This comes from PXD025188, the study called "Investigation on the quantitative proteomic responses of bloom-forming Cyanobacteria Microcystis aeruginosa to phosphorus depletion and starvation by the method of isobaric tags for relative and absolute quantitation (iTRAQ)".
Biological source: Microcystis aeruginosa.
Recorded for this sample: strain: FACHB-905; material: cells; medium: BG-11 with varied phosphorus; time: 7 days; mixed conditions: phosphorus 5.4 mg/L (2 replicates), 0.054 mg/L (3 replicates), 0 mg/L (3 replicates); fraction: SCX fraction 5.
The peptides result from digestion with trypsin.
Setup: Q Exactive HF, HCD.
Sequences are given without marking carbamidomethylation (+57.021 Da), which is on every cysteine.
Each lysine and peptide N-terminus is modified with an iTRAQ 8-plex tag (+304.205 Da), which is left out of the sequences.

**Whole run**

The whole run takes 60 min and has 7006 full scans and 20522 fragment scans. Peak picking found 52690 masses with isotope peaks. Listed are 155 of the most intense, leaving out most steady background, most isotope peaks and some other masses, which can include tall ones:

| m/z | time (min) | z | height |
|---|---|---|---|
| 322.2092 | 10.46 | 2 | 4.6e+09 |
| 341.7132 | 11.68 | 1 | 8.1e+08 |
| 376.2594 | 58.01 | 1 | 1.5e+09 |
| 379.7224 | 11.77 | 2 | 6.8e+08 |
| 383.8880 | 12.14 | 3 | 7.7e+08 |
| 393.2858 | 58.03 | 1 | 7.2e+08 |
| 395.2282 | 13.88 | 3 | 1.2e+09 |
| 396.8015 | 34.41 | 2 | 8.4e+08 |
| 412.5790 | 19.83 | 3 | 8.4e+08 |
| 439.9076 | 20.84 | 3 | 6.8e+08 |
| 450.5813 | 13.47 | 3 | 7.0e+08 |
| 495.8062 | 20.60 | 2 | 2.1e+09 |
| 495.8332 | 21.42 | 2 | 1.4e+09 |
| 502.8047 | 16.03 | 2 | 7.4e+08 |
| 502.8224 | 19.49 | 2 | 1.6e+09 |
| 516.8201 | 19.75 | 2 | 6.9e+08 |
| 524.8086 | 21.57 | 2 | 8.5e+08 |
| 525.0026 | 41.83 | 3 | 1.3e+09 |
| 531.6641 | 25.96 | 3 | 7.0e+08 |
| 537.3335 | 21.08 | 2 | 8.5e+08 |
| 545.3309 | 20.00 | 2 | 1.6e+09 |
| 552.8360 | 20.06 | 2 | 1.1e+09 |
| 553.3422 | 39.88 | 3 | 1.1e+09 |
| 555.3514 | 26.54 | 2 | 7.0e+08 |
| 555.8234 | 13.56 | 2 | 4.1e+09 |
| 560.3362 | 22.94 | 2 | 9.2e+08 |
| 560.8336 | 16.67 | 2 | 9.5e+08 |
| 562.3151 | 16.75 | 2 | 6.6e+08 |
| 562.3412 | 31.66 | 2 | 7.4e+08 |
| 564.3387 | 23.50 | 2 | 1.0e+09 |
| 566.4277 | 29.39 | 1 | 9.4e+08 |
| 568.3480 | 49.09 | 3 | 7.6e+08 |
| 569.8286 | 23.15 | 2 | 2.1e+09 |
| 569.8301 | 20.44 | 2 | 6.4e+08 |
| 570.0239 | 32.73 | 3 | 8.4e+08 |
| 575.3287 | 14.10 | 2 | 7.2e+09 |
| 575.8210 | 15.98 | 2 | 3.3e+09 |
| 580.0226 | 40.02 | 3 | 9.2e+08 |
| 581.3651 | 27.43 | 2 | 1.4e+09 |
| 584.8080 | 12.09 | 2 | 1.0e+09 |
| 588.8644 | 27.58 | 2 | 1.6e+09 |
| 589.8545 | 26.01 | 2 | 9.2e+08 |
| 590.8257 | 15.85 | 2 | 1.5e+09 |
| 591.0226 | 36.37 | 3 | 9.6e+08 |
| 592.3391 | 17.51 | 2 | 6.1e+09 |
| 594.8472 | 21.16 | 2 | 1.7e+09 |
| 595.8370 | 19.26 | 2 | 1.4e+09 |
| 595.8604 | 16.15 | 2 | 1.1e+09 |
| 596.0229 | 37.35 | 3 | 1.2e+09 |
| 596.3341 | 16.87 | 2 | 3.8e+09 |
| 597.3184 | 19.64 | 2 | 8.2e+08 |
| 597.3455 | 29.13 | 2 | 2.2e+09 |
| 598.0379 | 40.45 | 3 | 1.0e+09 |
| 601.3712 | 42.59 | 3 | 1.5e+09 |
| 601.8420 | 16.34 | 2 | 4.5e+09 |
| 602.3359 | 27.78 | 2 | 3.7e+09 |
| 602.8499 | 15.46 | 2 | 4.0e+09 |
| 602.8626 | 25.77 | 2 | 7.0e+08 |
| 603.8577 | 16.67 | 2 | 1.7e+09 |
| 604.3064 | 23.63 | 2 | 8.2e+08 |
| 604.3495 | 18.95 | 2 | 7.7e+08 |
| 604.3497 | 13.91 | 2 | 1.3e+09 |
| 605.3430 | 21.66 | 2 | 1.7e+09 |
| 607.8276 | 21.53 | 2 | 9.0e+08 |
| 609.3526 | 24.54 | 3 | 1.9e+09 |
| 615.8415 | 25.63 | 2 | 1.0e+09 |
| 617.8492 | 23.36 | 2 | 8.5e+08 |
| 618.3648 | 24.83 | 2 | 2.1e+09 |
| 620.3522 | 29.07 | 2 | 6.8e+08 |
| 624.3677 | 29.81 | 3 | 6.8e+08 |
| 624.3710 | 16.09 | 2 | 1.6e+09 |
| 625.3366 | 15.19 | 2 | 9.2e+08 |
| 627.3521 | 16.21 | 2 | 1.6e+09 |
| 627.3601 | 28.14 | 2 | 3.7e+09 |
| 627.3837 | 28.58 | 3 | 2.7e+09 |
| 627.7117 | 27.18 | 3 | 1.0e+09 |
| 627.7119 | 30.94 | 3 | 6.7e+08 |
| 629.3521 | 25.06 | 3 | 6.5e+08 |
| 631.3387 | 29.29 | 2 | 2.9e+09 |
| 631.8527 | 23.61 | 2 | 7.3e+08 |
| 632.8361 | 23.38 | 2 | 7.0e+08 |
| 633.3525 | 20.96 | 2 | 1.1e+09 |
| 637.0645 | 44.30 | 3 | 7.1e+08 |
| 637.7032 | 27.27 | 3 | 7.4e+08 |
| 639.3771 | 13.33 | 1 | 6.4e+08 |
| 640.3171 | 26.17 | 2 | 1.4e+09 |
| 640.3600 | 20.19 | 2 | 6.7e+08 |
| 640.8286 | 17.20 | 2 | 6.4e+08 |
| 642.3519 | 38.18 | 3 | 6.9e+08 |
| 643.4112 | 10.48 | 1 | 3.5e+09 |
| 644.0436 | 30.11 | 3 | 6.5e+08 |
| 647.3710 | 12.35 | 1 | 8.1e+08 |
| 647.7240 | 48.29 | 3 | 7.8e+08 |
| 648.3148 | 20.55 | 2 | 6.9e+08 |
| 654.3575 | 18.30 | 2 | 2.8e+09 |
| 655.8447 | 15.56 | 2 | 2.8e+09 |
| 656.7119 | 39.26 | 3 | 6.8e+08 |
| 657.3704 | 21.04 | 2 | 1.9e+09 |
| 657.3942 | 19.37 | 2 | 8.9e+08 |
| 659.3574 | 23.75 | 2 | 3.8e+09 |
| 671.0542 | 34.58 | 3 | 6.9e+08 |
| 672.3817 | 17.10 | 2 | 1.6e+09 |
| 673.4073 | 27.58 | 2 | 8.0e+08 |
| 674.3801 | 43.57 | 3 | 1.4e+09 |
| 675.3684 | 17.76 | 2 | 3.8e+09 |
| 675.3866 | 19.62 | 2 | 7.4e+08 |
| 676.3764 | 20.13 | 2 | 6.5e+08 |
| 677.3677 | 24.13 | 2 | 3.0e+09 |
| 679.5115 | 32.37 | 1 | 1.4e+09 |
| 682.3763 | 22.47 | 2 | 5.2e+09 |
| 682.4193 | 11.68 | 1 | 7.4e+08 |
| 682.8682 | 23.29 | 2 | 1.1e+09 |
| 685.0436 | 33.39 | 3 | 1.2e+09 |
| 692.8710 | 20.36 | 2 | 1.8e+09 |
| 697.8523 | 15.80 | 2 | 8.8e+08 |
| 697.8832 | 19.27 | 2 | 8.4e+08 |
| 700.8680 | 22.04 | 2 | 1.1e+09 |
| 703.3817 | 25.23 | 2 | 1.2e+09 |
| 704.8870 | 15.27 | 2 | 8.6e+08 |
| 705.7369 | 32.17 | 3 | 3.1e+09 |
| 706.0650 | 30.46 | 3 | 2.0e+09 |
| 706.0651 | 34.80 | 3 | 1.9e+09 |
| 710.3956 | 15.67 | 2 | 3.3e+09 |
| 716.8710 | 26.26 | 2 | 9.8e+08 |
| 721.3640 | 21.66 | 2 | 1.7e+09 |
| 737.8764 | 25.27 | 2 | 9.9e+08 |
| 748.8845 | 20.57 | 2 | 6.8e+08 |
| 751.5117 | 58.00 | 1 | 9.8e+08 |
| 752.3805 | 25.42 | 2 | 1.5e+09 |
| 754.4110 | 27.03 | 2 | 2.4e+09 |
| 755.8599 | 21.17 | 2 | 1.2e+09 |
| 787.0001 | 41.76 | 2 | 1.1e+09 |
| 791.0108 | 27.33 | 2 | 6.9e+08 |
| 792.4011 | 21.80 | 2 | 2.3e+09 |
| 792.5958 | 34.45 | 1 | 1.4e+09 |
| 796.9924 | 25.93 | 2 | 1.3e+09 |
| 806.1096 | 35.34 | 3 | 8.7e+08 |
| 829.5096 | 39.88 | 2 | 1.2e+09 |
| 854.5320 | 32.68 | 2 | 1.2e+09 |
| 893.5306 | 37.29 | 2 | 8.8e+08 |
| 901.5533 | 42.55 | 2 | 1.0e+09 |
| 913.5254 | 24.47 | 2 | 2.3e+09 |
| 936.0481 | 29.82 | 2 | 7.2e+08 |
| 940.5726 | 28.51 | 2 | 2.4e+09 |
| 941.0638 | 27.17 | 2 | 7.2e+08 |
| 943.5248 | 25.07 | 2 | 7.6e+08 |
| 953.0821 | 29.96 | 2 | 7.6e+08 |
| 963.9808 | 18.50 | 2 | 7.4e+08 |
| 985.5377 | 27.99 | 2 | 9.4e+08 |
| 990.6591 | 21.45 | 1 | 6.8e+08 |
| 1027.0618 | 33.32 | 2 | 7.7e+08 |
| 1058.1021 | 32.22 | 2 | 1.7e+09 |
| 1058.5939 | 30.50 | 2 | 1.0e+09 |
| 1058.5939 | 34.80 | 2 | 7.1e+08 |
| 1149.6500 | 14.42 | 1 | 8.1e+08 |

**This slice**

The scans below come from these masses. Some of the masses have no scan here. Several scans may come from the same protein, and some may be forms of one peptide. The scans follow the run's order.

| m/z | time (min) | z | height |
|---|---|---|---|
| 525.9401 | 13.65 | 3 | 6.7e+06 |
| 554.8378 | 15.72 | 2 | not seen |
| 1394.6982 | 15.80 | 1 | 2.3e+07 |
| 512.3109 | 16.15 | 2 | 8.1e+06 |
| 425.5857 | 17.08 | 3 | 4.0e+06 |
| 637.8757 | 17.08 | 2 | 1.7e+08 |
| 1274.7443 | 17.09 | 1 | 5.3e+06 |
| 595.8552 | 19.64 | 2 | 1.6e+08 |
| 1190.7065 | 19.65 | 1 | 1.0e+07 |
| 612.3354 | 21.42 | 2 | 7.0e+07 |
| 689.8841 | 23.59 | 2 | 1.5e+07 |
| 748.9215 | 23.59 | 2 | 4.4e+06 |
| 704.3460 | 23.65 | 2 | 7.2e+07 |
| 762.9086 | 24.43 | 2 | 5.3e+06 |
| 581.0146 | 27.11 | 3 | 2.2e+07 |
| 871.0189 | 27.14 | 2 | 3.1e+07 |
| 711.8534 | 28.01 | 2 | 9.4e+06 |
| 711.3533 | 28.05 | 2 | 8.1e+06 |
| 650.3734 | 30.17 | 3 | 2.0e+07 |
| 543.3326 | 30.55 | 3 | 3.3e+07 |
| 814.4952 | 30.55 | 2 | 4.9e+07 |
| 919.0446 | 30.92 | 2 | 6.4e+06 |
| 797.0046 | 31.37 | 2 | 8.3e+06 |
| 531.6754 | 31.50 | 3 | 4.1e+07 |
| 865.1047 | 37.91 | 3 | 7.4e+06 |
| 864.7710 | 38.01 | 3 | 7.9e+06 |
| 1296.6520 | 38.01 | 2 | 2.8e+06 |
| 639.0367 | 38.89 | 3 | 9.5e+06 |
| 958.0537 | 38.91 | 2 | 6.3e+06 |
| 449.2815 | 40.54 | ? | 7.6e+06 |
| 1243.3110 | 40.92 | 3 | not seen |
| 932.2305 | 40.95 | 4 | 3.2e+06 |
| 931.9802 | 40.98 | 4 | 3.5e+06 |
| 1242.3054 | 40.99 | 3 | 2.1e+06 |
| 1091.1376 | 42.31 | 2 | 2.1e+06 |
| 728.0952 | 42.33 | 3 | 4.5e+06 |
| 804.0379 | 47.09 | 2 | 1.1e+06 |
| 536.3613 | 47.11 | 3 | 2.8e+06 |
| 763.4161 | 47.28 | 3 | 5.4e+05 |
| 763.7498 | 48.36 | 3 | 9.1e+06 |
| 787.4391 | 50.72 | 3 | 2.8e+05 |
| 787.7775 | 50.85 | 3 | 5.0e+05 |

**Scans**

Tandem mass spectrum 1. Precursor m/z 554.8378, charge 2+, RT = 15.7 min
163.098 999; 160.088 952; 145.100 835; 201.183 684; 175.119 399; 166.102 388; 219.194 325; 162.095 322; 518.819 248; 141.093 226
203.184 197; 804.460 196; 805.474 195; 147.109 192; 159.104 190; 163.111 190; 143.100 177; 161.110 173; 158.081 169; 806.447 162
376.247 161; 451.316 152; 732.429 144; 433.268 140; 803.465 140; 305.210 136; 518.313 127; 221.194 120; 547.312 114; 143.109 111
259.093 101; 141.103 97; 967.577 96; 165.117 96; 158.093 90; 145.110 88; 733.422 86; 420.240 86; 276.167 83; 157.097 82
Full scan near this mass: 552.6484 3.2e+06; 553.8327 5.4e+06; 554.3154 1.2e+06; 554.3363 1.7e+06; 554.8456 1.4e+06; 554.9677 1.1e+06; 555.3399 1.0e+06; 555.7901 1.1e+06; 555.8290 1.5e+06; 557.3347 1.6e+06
Peak assignments: -
Possible sequences: no peptide assigned

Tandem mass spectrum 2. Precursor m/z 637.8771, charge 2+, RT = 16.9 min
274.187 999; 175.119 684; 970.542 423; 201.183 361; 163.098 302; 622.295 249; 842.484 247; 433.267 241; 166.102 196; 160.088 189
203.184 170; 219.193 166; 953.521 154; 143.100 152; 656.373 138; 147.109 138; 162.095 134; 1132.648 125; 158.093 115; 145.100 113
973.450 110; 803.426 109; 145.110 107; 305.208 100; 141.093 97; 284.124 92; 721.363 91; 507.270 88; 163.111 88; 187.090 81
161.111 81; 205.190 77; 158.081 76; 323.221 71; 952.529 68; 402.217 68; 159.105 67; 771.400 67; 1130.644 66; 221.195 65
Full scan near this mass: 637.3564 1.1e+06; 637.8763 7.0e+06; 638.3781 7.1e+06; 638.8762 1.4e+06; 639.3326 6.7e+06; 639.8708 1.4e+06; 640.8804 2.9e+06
Peak assignments: 158.093 y1-NH3+, 175.119 y1+, 433.267 b1+, 803.426 b5+, 842.484 y8+, 970.542 b7-NH3+
Possible sequences: {"QGGQQLALR": "90%"}
Source protein: Rho termination factor-like N-terminal domain-containing protein (MAE_06000, B0JPB1)

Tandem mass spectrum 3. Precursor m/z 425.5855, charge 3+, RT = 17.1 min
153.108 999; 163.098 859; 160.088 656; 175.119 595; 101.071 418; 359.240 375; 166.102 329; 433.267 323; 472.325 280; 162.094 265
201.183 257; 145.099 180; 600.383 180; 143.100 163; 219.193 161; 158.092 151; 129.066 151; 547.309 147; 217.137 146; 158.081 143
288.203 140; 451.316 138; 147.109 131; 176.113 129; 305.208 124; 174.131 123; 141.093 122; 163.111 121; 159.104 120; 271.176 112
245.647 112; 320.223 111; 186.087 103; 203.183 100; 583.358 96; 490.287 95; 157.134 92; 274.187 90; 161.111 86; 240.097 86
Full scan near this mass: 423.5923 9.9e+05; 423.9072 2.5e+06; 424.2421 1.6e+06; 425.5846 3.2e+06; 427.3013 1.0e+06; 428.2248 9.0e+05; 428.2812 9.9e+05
Peak assignments: 101.071 Q immonium, 158.092 y1-NH3+, 175.119 y1+, 271.176 y2-NH3+, 288.203 y2+, 359.240 y3+, 433.267 b1+, 472.325 y4+, 547.309 b3+, 583.358 y5-NH3+, 600.383 y5+
Possible sequences: {"QGGQQLALR": "99%"}
Source protein: Rho termination factor-like N-terminal domain-containing protein (MAE_06000, B0JPB1)

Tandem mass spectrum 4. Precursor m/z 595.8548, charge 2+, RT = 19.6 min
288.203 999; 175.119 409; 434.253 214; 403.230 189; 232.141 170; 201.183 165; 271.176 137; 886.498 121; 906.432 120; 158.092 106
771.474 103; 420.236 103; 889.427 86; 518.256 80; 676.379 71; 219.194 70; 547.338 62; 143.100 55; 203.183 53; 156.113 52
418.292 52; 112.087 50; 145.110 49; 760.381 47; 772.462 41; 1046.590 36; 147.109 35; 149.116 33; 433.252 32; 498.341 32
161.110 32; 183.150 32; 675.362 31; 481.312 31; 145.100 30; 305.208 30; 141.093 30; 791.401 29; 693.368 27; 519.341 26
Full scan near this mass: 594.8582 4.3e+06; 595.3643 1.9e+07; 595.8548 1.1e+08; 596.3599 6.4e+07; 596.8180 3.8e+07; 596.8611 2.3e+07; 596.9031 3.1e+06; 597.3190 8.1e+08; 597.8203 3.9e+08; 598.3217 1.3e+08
Peak assignments: 112.087 R-NH3 immonium, 158.092 y1-NH3+, 175.119 y1+, 271.176 y2-NH3+, 288.203 y2+, 420.236 b1+, 481.312 y4-NH3+, 498.341 y4+, 675.362 b4-H2O+, 693.368 b4+, 771.474 y7+
Possible sequences: {"DATTPILR": "98%"}
Source protein: Phosphate-binding protein PstS homolog (MAE_32380, B0JLN6)

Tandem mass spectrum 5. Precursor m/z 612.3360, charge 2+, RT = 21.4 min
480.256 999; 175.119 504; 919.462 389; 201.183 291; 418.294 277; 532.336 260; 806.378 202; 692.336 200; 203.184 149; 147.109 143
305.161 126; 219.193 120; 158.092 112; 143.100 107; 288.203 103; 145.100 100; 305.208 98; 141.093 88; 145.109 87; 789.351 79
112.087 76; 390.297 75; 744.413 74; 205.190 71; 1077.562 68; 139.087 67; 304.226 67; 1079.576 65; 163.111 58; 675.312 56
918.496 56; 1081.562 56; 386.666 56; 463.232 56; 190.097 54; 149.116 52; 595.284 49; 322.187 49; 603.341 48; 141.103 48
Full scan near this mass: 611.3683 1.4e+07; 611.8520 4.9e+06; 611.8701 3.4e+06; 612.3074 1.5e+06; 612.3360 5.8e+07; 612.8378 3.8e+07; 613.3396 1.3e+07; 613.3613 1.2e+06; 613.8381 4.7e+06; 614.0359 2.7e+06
Peak assignments: 112.087 R-NH3 immonium, 158.092 y1-NH3+, 175.119 y1+, 305.161 y2-NH3+, 322.187 y2+, 390.297 a1+, 418.294 b1+, 463.232 y4-NH3+, 480.256 y4+, 532.336 b2+, 595.284 y5+, 675.312 y6-NH3+, 692.336 y6+, 744.413 b4+, 789.351 y7-NH3+, 806.378 y7+
Possible sequences: {"LNPDGTFR": "99%"}
Source protein: Rho termination factor-like N-terminal domain-containing protein (MAE_06000, B0JPB1)

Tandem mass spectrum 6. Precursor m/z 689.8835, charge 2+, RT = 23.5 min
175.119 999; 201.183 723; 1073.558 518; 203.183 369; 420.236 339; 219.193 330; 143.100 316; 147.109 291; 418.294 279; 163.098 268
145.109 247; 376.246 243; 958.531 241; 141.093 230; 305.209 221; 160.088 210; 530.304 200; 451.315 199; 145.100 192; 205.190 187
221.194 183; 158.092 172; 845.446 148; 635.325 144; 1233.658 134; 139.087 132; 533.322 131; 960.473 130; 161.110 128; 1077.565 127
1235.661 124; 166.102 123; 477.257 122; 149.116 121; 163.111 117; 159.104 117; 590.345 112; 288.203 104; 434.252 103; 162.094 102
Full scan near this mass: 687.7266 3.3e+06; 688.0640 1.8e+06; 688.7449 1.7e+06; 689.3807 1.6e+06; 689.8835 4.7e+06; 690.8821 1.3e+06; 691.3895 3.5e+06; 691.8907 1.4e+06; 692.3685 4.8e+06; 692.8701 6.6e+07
Peak assignments: 158.092 y1-NH3+, 175.119 y1+, 288.203 y2+, 420.236 b1+, 635.325 b3+, 958.531 y8+
Possible sequences: {"DSQVNELLR isolated at M+1": "98%"}
Source protein: Periplasmic protein (MAE_14270, B0JU61)

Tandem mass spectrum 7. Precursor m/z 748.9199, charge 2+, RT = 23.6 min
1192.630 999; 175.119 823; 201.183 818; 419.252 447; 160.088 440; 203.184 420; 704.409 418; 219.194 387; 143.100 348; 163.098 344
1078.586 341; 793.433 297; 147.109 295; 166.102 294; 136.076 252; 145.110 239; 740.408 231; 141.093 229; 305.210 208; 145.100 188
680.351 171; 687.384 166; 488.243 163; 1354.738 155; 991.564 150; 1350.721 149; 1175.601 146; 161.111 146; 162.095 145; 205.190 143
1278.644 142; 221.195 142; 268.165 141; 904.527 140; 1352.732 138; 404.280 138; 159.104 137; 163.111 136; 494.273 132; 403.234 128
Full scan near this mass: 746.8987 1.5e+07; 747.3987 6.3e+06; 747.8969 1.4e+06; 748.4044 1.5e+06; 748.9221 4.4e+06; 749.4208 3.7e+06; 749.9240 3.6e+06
Peak assignments: 136.076 Y immonium, 175.119 y1+, 268.165 internal PIG, 305.210 intact tag, 419.252 b1+, 494.273 y4+, 680.351 b4+, 687.384 y6-NH3+, 704.409 y6+, 740.408 prec-NH3++, 793.433 b5+, 904.527 y8+, 991.564 y9+, 1078.586 y10+
Possible sequences: {"NSSSLPIGYVR": "99%"}
Source protein: C-terminal processing peptidase (ctpA, B0JLP6)

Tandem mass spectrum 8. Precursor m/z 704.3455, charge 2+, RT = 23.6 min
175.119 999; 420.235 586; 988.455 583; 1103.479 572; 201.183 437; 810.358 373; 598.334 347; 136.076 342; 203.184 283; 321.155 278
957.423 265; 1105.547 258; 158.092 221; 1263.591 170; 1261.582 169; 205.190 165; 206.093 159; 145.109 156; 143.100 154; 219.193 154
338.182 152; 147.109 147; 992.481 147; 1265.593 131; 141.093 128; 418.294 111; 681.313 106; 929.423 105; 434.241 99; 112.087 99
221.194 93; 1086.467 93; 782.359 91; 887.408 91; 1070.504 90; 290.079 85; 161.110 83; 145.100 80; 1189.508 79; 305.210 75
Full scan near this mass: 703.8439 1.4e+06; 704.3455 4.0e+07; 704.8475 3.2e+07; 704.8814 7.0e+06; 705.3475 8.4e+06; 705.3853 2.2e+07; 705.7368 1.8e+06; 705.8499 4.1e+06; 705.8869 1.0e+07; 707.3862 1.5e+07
Peak assignments: 112.087 R-NH3 immonium, 136.076 Y immonium, 158.092 y1-NH3+, 175.119 y1+, 290.079 internal CE, 305.210 intact tag, 321.155 y2-NH3+, 338.182 y2+, 420.235 b1+, 434.241 y3-NH3+, 598.334 y4+, 681.313 b3+, 782.359 a4+, 810.358 b4+, 887.408 y6+, 957.423 b5+, 988.455 y7+, 1070.504 b6+
Possible sequences: {"DTCEFLYR": "99%"}
Source protein: CRISPR-associated protein Csc3 (MAE_30700, B0JKV3)

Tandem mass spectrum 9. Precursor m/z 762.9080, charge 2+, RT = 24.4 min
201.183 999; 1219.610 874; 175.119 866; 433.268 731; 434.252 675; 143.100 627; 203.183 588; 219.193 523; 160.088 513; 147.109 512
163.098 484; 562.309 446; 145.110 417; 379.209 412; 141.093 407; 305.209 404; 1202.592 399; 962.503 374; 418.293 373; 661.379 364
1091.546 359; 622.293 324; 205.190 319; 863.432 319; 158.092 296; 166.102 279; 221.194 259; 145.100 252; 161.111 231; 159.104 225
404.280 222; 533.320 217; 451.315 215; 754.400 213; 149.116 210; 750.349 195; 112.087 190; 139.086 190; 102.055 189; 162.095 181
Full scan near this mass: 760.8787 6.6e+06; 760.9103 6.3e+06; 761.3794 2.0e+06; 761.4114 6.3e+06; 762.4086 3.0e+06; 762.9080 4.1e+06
Peak assignments: 102.055 E immonium, 112.087 R-NH3 immonium, 158.092 y1-NH3+, 175.119 y1+, 305.209 intact tag, 379.209 y3+, 433.268 b1+, 562.309 b2+, 622.293 y6+, 661.379 b3+, 750.349 y7+, 863.432 y8+, 962.503 y9+, 1091.546 y10+
Possible sequences: {"QEVLQGGEFGR isolated at M+1": "99%"}
Source protein: Phosphate-binding protein PstS homolog (MAE_32380, B0JLN6)

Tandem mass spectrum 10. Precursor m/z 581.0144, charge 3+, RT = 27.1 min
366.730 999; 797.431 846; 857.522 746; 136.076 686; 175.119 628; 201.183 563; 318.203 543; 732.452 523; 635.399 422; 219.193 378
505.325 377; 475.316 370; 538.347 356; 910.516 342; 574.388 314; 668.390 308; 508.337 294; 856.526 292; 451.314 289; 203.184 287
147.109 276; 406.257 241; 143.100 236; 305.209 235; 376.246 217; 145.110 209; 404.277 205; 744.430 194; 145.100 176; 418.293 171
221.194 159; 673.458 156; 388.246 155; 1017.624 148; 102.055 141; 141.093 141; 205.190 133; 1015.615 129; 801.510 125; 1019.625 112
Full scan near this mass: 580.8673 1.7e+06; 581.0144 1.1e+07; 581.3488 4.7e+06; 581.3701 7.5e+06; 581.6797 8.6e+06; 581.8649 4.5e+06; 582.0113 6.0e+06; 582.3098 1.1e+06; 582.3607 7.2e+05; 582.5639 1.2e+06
Peak assignments: 102.055 E immonium, 136.076 Y immonium, 305.209 intact tag, 318.203 y3++, 366.730 y4++, 406.257 b1+, 451.314 y1+, 505.325 b2+, 538.347 y2+, 635.399 y3+, 668.390 b3+, 732.452 y4+, 797.431 b4+, 910.516 b5+
Possible sequences: {"TVYELVPPSK": "99%"}
Source protein: Rho termination factor-like N-terminal domain-containing protein (MAE_06000, B0JPB1)

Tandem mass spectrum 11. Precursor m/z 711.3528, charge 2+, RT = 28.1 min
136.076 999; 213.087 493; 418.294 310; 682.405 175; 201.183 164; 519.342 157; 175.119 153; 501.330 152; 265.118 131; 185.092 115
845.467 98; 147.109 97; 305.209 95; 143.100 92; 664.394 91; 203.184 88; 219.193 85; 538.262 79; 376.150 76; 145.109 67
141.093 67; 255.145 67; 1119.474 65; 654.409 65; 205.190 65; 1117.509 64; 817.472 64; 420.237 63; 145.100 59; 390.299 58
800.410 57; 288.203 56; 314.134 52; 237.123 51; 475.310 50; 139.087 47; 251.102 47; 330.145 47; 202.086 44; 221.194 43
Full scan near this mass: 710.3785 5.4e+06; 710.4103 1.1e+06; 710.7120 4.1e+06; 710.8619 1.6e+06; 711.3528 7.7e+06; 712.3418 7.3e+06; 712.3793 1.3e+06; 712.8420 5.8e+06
Peak assignments: 136.076 Y immonium, 175.119 y1+, 255.145 y2-NH3+, 420.237 b1+, 800.410 y6+
Possible sequences: {"DSDFYAFPR": "90%"}
Source protein: Methyltransferase type 11 domain-containing protein (MAE_26770, B0JIK1)

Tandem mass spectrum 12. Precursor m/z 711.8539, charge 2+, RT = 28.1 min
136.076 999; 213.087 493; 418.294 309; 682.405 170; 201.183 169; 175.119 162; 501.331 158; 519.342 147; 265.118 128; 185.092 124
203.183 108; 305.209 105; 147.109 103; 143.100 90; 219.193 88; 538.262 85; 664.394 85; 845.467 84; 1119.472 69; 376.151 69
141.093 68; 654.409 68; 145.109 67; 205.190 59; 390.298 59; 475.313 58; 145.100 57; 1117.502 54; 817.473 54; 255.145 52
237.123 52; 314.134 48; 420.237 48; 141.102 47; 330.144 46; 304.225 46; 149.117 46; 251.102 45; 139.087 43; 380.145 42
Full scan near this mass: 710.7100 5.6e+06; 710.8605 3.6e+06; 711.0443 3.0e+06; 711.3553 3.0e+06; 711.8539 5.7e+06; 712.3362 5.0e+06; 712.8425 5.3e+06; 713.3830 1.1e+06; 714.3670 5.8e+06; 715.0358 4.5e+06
Peak assignments: 136.076 Y immonium, 175.119 y1+, 255.145 y2-NH3+, 420.237 b1+
Possible sequences: {"DSDFYAFPR isolated at M+1": "25%"}
Source protein: Methyltransferase type 11 domain-containing protein (MAE_26770, B0JIK1), if the peptide is right

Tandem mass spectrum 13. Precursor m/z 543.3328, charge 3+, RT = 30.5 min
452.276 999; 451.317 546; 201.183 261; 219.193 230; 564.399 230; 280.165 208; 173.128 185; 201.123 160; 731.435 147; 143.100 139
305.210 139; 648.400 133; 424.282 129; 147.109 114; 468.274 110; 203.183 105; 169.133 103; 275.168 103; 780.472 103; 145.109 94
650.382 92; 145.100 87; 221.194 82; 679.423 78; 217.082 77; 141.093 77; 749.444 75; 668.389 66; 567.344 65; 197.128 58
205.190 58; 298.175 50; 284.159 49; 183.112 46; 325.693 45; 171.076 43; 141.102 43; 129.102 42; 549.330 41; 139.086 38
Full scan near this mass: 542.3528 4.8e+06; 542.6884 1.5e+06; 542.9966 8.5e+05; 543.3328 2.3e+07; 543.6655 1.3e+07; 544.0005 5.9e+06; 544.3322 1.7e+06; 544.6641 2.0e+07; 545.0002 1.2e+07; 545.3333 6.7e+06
Peak assignments: 169.133 internal PV-CO, 173.128 internal VT-CO, 183.112 internal VT-H2O, 197.128 internal PV, 201.123 internal VT, 217.082 internal TD, 280.165 internal PVT-H2O, 298.175 internal PVT, 305.210 intact tag, 424.282 a1+, 451.317 y1+, 452.276 b1+, 549.330 b2+, 564.399 y2+, 648.400 b3+, 679.423 y3+, 731.435 b4-H2O+, 749.444 b4+, 780.472 y4+
Possible sequences: {"FPVTVTDIK": "99%"}
Source protein: RuBisCO accumulation factor 1 (raf1, B0JQM2)

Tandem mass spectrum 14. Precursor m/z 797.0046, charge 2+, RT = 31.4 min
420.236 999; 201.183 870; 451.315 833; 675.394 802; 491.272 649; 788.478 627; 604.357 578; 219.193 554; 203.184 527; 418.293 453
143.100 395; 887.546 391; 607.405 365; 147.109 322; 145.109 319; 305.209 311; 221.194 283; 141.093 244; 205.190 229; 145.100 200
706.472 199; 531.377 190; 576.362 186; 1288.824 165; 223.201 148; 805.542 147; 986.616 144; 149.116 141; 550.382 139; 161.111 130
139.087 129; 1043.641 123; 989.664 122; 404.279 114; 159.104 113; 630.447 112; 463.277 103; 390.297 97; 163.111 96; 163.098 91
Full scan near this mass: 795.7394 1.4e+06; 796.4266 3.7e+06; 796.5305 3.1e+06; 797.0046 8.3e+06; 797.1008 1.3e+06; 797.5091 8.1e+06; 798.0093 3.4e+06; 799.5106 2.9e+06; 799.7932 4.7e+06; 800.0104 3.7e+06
Peak assignments: 305.209 intact tag, 420.236 b1+, 451.315 y1+, 463.277 a2+, 491.272 b2+, 550.382 y2+, 576.362 a3+, 604.357 b3+, 607.405 y3+, 675.394 b4+, 706.472 y4+, 788.478 b5+, 805.542 y5+, 887.546 b6+, 986.616 b7+, 989.664 y7+, 1043.641 b8+
Possible sequences: {"DAIAIVVGVK": "90%"}
Source protein: Phosphate-binding protein PstS homolog (MAE_32380, B0JLN6)

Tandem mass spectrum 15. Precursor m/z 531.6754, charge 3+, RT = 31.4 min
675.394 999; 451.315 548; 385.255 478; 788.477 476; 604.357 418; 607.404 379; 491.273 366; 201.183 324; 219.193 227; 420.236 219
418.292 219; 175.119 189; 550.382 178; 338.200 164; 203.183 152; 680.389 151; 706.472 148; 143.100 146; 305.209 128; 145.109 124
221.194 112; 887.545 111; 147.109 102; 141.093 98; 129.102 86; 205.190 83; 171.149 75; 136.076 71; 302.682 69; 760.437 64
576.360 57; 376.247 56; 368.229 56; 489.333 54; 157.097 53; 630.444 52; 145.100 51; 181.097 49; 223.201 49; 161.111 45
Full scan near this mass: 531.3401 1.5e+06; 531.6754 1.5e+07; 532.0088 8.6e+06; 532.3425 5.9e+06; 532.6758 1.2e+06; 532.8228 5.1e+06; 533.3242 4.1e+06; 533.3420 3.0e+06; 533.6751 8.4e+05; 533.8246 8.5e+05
Same neutral mass as scan 14, at another charge and at about the same time. Shared peaks include scan 14's b3+, b4+, b5+, b6+, y1+, y2+, y3+ and y4+.
Peak assignments: 129.102 internal VG-CO, 157.097 internal VG, 305.209 intact tag, 420.236 b1+, 451.315 y1+, 491.273 b2+, 550.382 y2+, 576.360 a3+, 604.357 b3+, 607.404 y3+, 675.394 b4+, 706.472 y4+, 788.477 b5+, 887.545 b6+
Possible sequences: {"DAIAIVVGVK": "99%"}
Source protein: Phosphate-binding protein PstS homolog (MAE_32380, B0JLN6)

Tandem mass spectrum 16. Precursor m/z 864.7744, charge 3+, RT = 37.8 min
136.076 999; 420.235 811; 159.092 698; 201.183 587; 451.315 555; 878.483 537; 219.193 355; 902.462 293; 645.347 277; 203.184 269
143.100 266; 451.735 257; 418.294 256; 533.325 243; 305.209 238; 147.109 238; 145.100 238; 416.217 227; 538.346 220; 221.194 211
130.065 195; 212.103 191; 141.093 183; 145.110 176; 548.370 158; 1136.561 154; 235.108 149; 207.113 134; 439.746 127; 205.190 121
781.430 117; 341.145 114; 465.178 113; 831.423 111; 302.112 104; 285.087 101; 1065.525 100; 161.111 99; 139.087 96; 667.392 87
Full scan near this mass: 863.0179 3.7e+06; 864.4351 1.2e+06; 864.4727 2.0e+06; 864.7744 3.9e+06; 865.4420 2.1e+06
Peak assignments: 136.076 Y immonium, 159.092 W immonium, 207.113 internal AY-CO, 212.103 internal PN, 235.108 internal AY, 302.112 internal WD, 305.209 intact tag, 341.145 internal PNE, 420.235 b1+, 439.746 y5++, 451.315 y1+, 465.178 internal YWD, 538.346 y2+, 645.347 b3+, 667.392 y3+, 781.430 y4+, 831.423 b4+, 878.483 y5+, 902.462 b5+, 1065.525 b6+, 1136.561 b7+
Possible sequences: {"DPQWAYAYWDIPNESK isolated at M+1": "99%"}
Source protein: Rho termination factor-like N-terminal domain-containing protein (MAE_06000, B0JPB1)

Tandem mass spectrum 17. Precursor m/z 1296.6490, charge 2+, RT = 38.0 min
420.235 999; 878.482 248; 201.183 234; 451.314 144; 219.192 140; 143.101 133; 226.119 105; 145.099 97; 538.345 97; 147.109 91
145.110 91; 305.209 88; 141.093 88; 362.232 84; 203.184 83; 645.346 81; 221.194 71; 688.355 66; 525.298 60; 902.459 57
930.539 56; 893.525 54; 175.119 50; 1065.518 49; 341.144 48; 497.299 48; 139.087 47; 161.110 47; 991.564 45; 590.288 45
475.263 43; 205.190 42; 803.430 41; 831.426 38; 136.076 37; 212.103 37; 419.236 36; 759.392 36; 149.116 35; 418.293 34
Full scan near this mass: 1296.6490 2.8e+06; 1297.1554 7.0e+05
Peak assignments: 136.076 Y immonium, 212.103 internal PN, 226.119 internal PQ, 305.209 intact tag, 341.144 internal PNE, 420.235 b1+, 451.314 y1+, 538.345 y2+, 645.346 b3+, 803.430 a4+, 831.426 b4+, 878.482 y5+, 902.459 b5+, 991.564 y6+, 1065.518 b6+
Possible sequences: {"DPQWAYAYWDIPNESK isolated at M+1": "99%"}
Source protein: Rho termination factor-like N-terminal domain-containing protein (MAE_06000, B0JPB1)

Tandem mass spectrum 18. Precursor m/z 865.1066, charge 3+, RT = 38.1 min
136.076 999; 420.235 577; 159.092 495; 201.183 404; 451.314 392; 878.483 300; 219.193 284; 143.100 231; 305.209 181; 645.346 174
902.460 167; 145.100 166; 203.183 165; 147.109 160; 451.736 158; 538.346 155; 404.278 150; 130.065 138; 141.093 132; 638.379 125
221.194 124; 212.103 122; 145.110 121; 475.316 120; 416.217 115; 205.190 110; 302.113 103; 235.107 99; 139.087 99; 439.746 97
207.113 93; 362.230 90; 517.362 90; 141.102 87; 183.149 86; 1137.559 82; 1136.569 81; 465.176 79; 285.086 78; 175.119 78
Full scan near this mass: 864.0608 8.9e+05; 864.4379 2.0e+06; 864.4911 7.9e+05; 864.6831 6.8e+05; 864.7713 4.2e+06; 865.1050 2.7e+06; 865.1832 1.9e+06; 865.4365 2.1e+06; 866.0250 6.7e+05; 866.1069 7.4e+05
Peak assignments: 136.076 Y immonium, 159.092 W immonium, 207.113 internal AY-CO, 212.103 internal PN, 235.107 internal AY, 302.113 internal WD, 305.209 intact tag, 420.235 b1+, 439.746 y5++, 451.314 y1+, 465.176 internal YWD, 538.346 y2+, 645.346 b3+, 878.483 y5+, 902.460 b5+, 1136.569 b7+
Possible sequences: {"DPQWAYAYWDIPNESK isolated at M+2": "90%"}
Source protein: Rho termination factor-like N-terminal domain-containing protein (MAE_06000, B0JPB1)

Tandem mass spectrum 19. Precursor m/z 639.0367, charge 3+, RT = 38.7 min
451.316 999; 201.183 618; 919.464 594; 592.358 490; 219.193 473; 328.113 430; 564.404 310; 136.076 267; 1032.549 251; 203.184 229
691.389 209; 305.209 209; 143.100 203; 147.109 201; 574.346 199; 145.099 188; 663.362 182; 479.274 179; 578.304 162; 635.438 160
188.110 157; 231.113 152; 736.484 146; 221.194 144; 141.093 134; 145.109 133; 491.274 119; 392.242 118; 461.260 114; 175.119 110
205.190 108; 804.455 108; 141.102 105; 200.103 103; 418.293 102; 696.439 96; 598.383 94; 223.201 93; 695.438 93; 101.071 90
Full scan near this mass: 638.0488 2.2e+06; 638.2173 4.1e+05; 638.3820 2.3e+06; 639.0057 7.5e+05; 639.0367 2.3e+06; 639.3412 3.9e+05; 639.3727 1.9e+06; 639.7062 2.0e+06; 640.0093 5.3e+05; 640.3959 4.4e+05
Peak assignments: 305.209 intact tag, 328.113 internal PDD, 392.242 b1+, 451.316 y1+, 461.260 b2-H2O+, 479.274 b2+, 564.404 y2+, 574.346 b3-H2O+, 592.358 b3+, 635.438 y3+, 736.484 y4+, 919.464 b6+, 1032.549 b7+
Possible sequences: {"SSLPDDLFTAIK": "99%"}
Source protein: Quinolinate synthase (nadA, B0JLU4)

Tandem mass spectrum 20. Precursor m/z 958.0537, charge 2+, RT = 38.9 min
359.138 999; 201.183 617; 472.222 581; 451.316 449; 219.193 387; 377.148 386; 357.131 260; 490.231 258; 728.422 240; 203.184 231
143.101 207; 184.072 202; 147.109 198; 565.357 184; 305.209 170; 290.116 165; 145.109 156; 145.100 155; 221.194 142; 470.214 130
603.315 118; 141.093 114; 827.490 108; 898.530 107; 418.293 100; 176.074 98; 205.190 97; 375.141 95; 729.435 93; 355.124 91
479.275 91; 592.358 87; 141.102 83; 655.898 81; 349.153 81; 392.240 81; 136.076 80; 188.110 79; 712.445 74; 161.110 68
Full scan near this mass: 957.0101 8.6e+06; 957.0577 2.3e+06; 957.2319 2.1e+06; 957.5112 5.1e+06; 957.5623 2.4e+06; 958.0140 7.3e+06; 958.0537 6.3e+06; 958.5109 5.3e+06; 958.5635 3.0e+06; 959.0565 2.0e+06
Same neutral mass as scan 19, at another charge and at about the same time. Recurring here: scan 19's b1+, b2+, b3+ and y1+.
Peak assignments: 392.240 b1+, 451.316 y1+, 479.275 b2+, 592.358 b3+
Possible sequences: {"SSLPDDLFTAIK": "90%"}
Source protein: Quinolinate synthase (nadA, B0JLU4)

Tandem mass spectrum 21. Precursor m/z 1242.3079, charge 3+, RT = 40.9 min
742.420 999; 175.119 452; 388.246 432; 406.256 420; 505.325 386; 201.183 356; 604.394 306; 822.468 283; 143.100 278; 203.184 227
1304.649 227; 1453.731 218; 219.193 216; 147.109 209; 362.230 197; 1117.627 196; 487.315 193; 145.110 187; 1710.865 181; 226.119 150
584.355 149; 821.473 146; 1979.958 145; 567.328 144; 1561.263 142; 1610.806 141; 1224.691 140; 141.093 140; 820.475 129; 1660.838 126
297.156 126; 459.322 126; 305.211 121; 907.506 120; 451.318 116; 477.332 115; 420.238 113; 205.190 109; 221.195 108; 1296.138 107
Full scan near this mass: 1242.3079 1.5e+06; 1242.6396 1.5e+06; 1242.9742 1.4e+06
Peak assignments: 175.119 y1+, 226.119 internal PQ, 297.156 internal APQ, 305.211 intact tag, 406.256 b1+, 477.332 a2+, 487.315 b2-H2O+, 505.325 b2+, 567.328 y5-NH3+, 584.355 y5+, 604.394 b3+, 742.420 y7+, 820.475 b5+, 907.506 b6+, 1117.627 b8+, 1296.138 b21-NH3++, 1304.649 b21++, 1561.263 y28++, 1610.806 y29++, 1710.865 b29-NH3++, 1979.958 y18+
Possible sequences: {"TVVSESPIPPYRDGAEFEETVFLDSAPQAIR": "90%"}
Source protein: CRISPR-associated protein Csc3 (MAE_30700, B0JKV3)

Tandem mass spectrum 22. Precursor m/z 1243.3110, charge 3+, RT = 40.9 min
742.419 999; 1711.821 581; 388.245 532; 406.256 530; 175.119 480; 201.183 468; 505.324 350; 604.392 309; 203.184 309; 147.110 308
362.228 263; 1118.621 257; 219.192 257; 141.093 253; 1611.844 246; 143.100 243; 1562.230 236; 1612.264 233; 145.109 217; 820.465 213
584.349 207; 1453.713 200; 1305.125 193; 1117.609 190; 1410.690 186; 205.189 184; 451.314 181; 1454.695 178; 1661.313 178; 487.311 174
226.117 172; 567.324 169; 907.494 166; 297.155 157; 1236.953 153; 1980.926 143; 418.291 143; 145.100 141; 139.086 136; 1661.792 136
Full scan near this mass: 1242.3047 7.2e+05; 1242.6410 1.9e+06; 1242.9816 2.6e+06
Peak assignments: 175.119 y1+, 297.155 internal APQ, 406.256 b1+, 487.311 b2-H2O+, 505.324 b2+, 567.324 y5-NH3+, 584.349 y5+, 604.392 b3+, 742.419 y7+, 820.465 b5+, 907.494 b6+, 1117.609 y10+, 1118.621 y10+ iso1
Possible sequences: {"TVVSESPIPPYRDGAEFEETVFLDSAPQAIR isolated at M+3": "90%"}
Source protein: CRISPR-associated protein Csc3 (MAE_30700, B0JKV3)

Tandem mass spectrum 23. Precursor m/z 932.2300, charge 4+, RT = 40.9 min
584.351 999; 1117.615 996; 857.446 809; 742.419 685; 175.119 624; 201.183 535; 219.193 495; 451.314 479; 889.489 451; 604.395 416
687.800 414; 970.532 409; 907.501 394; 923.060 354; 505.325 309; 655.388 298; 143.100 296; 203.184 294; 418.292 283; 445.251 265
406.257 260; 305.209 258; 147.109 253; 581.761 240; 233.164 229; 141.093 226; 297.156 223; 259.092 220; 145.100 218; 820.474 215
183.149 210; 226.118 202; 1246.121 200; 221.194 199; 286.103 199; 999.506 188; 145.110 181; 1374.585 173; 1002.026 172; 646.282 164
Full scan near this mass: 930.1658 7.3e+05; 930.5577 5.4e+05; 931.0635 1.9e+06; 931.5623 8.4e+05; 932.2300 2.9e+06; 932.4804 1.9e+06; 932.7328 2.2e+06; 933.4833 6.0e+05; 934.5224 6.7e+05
Peak assignments: 175.119 y1+, 226.118 internal PQ, 259.092 internal EE, 297.156 internal APQ, 406.257 b1+, 505.325 b2+, 584.351 y5+, 604.395 b3+, 655.388 y6+, 742.419 y7+, 820.474 b5+, 857.446 y8+, 889.489 b6-H2O+, 907.501 b6+, 970.532 y9+, 1002.026 b16++, 1246.121 b20-H2O++
Possible sequences: {"TVVSESPIPPYRDGAEFEETVFLDSAPQAIR isolated at M+1": "90%"}
Source protein: CRISPR-associated protein Csc3 (MAE_30700, B0JKV3)

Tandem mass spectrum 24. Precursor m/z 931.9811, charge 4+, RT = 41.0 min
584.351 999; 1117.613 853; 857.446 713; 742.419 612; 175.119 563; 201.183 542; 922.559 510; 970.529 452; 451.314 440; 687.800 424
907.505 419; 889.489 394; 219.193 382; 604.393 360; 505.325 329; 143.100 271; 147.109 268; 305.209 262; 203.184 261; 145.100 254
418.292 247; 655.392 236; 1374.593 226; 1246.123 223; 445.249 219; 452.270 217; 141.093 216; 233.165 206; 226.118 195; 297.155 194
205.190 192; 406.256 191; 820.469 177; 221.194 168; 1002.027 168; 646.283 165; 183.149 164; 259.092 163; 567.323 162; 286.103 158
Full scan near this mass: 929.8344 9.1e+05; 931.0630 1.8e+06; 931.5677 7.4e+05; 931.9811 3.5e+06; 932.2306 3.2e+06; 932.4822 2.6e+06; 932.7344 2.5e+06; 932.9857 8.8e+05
The same neutral mass as scan 21, at another charge and at about the same time. Recurring here: that scan's b1+, b2+, b3+, b5+, b6+, y1+, y5+ and y7+.
Peak assignments: 175.119 y1+, 226.118 internal PQ, 259.092 internal EE, 297.155 internal APQ, 406.256 b1+, 505.325 b2+, 567.323 y5-NH3+, 584.351 y5+, 604.393 b3+, 655.392 y6+, 742.419 y7+, 820.469 b5+, 857.446 y8+, 889.489 b6-H2O+, 907.505 b6+, 970.529 y9+, 1002.027 b16++, 1117.613 y10+, 1246.123 b20-H2O++
Possible sequences: {"TVVSESPIPPYRDGAEFEETVFLDSAPQAIR": "90%"}
Source protein: CRISPR-associated protein Csc3 (MAE_30700, B0JKV3)

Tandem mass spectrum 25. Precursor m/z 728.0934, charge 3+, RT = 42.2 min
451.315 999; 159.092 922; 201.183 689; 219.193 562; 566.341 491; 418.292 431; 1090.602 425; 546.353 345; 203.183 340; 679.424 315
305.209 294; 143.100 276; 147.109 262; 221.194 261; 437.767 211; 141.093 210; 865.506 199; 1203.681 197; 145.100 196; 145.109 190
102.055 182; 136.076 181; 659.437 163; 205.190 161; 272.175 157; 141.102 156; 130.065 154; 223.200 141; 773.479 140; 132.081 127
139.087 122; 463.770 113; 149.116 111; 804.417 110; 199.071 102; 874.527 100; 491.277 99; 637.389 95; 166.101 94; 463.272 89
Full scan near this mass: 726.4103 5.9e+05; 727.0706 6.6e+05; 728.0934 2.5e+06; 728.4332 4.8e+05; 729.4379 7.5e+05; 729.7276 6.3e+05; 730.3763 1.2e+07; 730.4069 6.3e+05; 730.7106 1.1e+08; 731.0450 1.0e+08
Peak assignments: 102.055 E immonium, 159.092 W immonium, 305.209 intact tag, 418.292 b1+, 451.315 y1+, 546.353 b2+, 566.341 y2+, 659.437 b3+, 679.424 y3+, 773.479 b4+, 865.506 y4+, 874.527 b5+, 1090.602 b7+, 1203.681 b8+
Possible sequences: {"LQLNTSELIWLDK isolated at M+1": "99%"}
Source protein: Metal-binding protein (MAE_13020, B0JTT6)

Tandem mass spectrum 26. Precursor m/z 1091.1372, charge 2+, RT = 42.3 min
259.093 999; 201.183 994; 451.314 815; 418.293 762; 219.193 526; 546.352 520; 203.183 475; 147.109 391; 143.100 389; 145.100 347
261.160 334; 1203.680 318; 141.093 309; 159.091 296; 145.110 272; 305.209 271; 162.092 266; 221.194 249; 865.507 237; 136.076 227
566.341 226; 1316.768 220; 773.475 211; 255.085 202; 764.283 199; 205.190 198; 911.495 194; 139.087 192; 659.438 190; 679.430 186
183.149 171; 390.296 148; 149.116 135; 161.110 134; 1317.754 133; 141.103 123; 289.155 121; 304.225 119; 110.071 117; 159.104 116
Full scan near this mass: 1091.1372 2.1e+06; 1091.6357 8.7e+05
Peak assignments: 159.091 W immonium, 305.209 intact tag, 390.296 a1+, 418.293 b1+, 451.314 y1+, 546.352 b2+, 566.341 y2+, 659.438 b3+, 679.430 y3+, 773.475 b4+, 865.507 y4+, 1203.680 b8+, 1316.768 b9+
Possible sequences: {"LQLNTSELIWLDK": "99%"}
Source protein: Metal-binding protein (MAE_13020, B0JTT6)

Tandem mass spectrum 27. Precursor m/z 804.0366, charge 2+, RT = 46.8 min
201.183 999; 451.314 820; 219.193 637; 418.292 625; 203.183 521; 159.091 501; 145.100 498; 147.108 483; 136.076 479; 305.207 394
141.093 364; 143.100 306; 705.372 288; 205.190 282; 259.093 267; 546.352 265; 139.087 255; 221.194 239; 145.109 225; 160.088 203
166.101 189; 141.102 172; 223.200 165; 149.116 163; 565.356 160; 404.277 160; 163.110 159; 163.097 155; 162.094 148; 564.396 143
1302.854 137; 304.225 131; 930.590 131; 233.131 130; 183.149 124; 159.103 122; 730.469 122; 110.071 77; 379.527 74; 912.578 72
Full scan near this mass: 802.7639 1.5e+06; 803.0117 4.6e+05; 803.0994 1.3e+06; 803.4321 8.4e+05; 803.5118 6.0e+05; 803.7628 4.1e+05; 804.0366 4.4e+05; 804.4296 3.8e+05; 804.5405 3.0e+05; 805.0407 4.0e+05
Peak assignments: 305.207 intact tag, 418.292 b1+, 451.314 y1+, 546.352 b2+, 564.396 y2+, 730.469 b4+, 912.578 b6-H2O+, 930.590 b6+
Possible sequences: {"LQLASLLLK": "99%"}
Source protein: Periplasmic protein (MAE_14270, B0JU61)

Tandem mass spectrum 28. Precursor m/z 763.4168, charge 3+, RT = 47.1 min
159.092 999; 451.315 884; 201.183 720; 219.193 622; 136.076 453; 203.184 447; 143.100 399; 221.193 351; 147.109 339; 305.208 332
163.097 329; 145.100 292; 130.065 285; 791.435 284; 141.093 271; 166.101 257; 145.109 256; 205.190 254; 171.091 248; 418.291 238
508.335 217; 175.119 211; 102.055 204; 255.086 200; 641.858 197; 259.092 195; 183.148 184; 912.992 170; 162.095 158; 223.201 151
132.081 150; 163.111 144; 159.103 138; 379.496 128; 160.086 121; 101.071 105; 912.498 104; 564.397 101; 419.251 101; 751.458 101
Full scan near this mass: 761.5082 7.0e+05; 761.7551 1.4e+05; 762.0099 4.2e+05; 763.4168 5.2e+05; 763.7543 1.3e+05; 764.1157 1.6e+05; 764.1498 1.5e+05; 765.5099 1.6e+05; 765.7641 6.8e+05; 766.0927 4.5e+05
Peak assignments: 102.055 E immonium, 159.092 W immonium, 419.251 b1+, 641.858 b6++, 791.435 b9++, 912.498 b11++, 912.992 b11++ iso1
Possible sequences: {"NTNTKDEAVLEWLF": "55%"}
Source protein: Rho termination factor-like N-terminal domain-containing protein (MAE_06000, B0JPB1), if the peptide is right

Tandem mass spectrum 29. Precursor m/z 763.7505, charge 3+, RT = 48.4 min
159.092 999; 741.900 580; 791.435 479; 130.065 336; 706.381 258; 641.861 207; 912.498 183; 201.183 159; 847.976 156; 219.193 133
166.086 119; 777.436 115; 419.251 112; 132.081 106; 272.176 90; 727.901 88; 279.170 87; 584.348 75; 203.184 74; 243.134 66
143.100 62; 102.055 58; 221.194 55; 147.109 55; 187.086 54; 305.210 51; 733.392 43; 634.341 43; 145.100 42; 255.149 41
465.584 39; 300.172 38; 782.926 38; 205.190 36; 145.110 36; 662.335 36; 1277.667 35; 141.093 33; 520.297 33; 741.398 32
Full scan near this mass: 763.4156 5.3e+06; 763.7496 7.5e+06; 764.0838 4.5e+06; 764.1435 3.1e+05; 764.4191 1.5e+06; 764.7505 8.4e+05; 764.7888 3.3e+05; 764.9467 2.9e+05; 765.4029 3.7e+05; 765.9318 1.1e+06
Peak assignments: 102.055 E immonium, 159.092 W immonium, 166.086 y1+, 243.134 internal LE, 272.176 internal WL-CO, 279.170 y2+, 300.172 internal WL, 305.210 intact tag, 419.251 b1+, 520.297 b2+, 584.348 b5++, 634.341 b3+, 641.861 b6++, 706.381 b7++, 733.392 b8-NH3++, 741.900 b8++, 782.926 b9-NH3++, 791.435 b9++, 847.976 b10++, 912.498 b11++
Possible sequences: {"NTNTKDEAVLEWLF isolated at M+1": "99%"}
Source protein: Rho termination factor-like N-terminal domain-containing protein (MAE_06000, B0JPB1)

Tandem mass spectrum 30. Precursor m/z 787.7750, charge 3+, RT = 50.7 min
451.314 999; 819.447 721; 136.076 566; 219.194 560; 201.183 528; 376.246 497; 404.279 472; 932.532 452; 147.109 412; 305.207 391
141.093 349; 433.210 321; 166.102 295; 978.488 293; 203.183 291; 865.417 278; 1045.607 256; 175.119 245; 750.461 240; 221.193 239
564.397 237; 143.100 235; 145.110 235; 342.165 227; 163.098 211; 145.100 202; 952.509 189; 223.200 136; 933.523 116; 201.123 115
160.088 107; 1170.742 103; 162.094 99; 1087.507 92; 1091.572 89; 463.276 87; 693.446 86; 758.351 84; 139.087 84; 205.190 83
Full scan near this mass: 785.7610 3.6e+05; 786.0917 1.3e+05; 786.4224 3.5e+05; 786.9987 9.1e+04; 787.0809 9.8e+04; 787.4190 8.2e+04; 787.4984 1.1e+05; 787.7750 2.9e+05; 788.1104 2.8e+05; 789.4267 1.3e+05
Peak assignments: 136.076 Y immonium, 305.207 intact tag, 376.246 b1+, 451.314 y1+, 463.276 b2+, 564.397 y2+, 693.446 y3+, 750.461 y4+, 819.447 b5+, 932.532 b6+, 952.509 y6+, 1045.607 b7+
Possible sequences: {"ASLQDLLYSLSDGELK isolated at M+1": "99%"}
Source protein: CRISPR-associated protein Csc3 (MAE_30700, B0JKV3)

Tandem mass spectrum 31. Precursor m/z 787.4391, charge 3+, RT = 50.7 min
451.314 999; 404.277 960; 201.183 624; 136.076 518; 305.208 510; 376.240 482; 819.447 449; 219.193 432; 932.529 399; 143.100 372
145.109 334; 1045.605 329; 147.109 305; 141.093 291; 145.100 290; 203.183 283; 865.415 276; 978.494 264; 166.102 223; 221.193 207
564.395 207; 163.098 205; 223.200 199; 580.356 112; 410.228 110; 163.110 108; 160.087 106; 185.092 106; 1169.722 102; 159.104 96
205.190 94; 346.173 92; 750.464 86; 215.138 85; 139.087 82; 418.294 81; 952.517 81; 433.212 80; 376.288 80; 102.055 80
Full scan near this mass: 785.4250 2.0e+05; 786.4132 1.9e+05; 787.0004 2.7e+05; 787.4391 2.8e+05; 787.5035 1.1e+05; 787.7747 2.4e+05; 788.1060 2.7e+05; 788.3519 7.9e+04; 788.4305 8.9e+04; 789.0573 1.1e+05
Peak assignments: 102.055 E immonium, 136.076 Y immonium, 305.208 intact tag, 376.240 b1+, 451.314 y1+, 564.395 y2+, 750.464 y4+, 819.447 b5+, 932.529 b6+, 952.517 y6+, 1045.605 b7+
Possible sequences: {"ASLQDLLYSLSDGELK": "90%"}
Source protein: CRISPR-associated protein Csc3 (MAE_30700, B0JKV3)

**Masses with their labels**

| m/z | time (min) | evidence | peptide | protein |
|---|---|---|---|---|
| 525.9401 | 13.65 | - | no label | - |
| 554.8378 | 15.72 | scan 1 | no label | - |
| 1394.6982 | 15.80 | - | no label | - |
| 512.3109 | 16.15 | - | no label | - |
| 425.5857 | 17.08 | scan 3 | QGGQQLALR | Rho termination factor-like N-terminal domain-containing protein (B0JPB1) |
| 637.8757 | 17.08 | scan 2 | QGGQQLALR | Rho termination factor-like N-terminal domain-containing protein (B0JPB1) |
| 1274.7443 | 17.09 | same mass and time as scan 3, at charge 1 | QGGQQLALR | Rho termination factor-like N-terminal domain-containing protein (B0JPB1) |
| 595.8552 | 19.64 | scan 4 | DATTPILR | Phosphate-binding protein PstS homolog (B0JLN6) |
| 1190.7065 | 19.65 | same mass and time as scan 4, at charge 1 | DATTPILR | Phosphate-binding protein PstS homolog (B0JLN6) |
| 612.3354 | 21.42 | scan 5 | LNPDGTFR | Rho termination factor-like N-terminal domain-containing protein (B0JPB1) |
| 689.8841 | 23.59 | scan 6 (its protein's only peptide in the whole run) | DSQVNELLR isolated at M+1 | Periplasmic protein (B0JU61) (rests on one peptide) |
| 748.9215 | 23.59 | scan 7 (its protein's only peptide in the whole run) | NSSSLPIGYVR | ctpA (rests on one peptide) |
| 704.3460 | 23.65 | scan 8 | DTCEFLYR | CRISPR-associated protein Csc3 (B0JKV3) |
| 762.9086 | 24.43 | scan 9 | QEVLQGGEFGR isolated at M+1 | Phosphate-binding protein PstS homolog (B0JLN6) |
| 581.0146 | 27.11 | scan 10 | TVYELVPPSK | Rho termination factor-like N-terminal domain-containing protein (B0JPB1) |
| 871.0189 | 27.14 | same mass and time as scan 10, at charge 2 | TVYELVPPSK | Rho termination factor-like N-terminal domain-containing protein (B0JPB1) |
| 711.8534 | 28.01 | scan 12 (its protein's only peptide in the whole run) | DSDFYAFPR isolated at M+1 (only a guess) | Methyltransferase type 11 domain-containing protein (B0JIK1), if the peptide is right (rests on one peptide) |
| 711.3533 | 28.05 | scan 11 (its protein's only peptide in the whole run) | DSDFYAFPR | Methyltransferase type 11 domain-containing protein (B0JIK1) (rests on one peptide) |
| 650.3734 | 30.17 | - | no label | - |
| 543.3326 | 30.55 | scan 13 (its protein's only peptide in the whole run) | FPVTVTDIK | raf1 (rests on one peptide) |
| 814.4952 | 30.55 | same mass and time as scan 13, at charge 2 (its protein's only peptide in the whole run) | FPVTVTDIK | raf1 (rests on one peptide) |
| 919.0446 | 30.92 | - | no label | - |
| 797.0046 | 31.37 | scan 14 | DAIAIVVGVK | Phosphate-binding protein PstS homolog (B0JLN6) |
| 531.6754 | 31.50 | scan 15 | DAIAIVVGVK | Phosphate-binding protein PstS homolog (B0JLN6) |
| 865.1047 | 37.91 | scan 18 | DPQWAYAYWDIPNESK isolated at M+2 | Rho termination factor-like N-terminal domain-containing protein (B0JPB1) |
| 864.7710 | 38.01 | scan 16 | DPQWAYAYWDIPNESK isolated at M+1 | Rho termination factor-like N-terminal domain-containing protein (B0JPB1) |
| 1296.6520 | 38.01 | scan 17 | DPQWAYAYWDIPNESK isolated at M+1 | Rho termination factor-like N-terminal domain-containing protein (B0JPB1) |
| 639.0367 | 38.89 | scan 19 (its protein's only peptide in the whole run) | SSLPDDLFTAIK | nadA (rests on one peptide) |
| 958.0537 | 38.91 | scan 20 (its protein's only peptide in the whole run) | SSLPDDLFTAIK | nadA (rests on one peptide) |
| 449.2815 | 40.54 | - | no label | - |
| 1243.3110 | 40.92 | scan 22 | TVVSESPIPPYRDGAEFEETVFLDSAPQAIR isolated at M+3 | CRISPR-associated protein Csc3 (B0JKV3) |
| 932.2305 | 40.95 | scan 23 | TVVSESPIPPYRDGAEFEETVFLDSAPQAIR isolated at M+1 | CRISPR-associated protein Csc3 (B0JKV3) |
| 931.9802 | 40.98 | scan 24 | TVVSESPIPPYRDGAEFEETVFLDSAPQAIR | CRISPR-associated protein Csc3 (B0JKV3) |
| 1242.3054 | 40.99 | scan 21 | TVVSESPIPPYRDGAEFEETVFLDSAPQAIR | CRISPR-associated protein Csc3 (B0JKV3) |
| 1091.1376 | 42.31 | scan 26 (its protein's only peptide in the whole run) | LQLNTSELIWLDK | Metal-binding protein (B0JTT6) (rests on one peptide) |
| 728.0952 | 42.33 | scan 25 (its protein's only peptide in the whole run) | LQLNTSELIWLDK isolated at M+1 | Metal-binding protein (B0JTT6) (rests on one peptide) |
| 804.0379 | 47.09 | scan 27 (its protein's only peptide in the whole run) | LQLASLLLK | Periplasmic protein (B0JU61) (rests on one peptide) |
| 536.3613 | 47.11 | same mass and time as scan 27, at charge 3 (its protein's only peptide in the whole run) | LQLASLLLK | Periplasmic protein (B0JU61) (rests on one peptide) |
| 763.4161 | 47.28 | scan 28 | NTNTKDEAVLEWLF (uncertain) | Rho termination factor-like N-terminal domain-containing protein (B0JPB1), if the peptide is right |
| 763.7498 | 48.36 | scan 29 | NTNTKDEAVLEWLF isolated at M+1 | Rho termination factor-like N-terminal domain-containing protein (B0JPB1) |
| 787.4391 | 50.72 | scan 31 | ASLQDLLYSLSDGELK | CRISPR-associated protein Csc3 (B0JKV3) |
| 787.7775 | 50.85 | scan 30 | ASLQDLLYSLSDGELK isolated at M+1 | CRISPR-associated protein Csc3 (B0JKV3) |

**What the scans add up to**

- Scans 2, 3, 5, 10, 16, 17, 18 and 29: 5 peptides of Rho termination factor-like N-terminal domain-containing protein (MAE_06000, B0JPB1). These scans cover residues 102-117, 123-131, 221-230, 355-362 and 401-414 of its 414 residues. Scan 28 may belong here too.
- Scans 4, 9, 14 and 15: 3 peptides of Phosphate-binding protein PstS homolog (MAE_32380, B0JLN6). These scans cover residues 157-166, 216-226 and 236-243 of its 322 residues.
- Scans 6 and 27: 2 peptides of Periplasmic protein (MAE_14270, B0JU61). These scans cover residues 37-45 and 214-222 of its 363 residues.
- Scans 8, 21, 22, 23, 24, 30 and 31: 3 peptides of CRISPR-associated protein Csc3 (MAE_30700, B0JKV3). These scans cover residues 113-128, 653-683 and 926-933 of its 958 residues.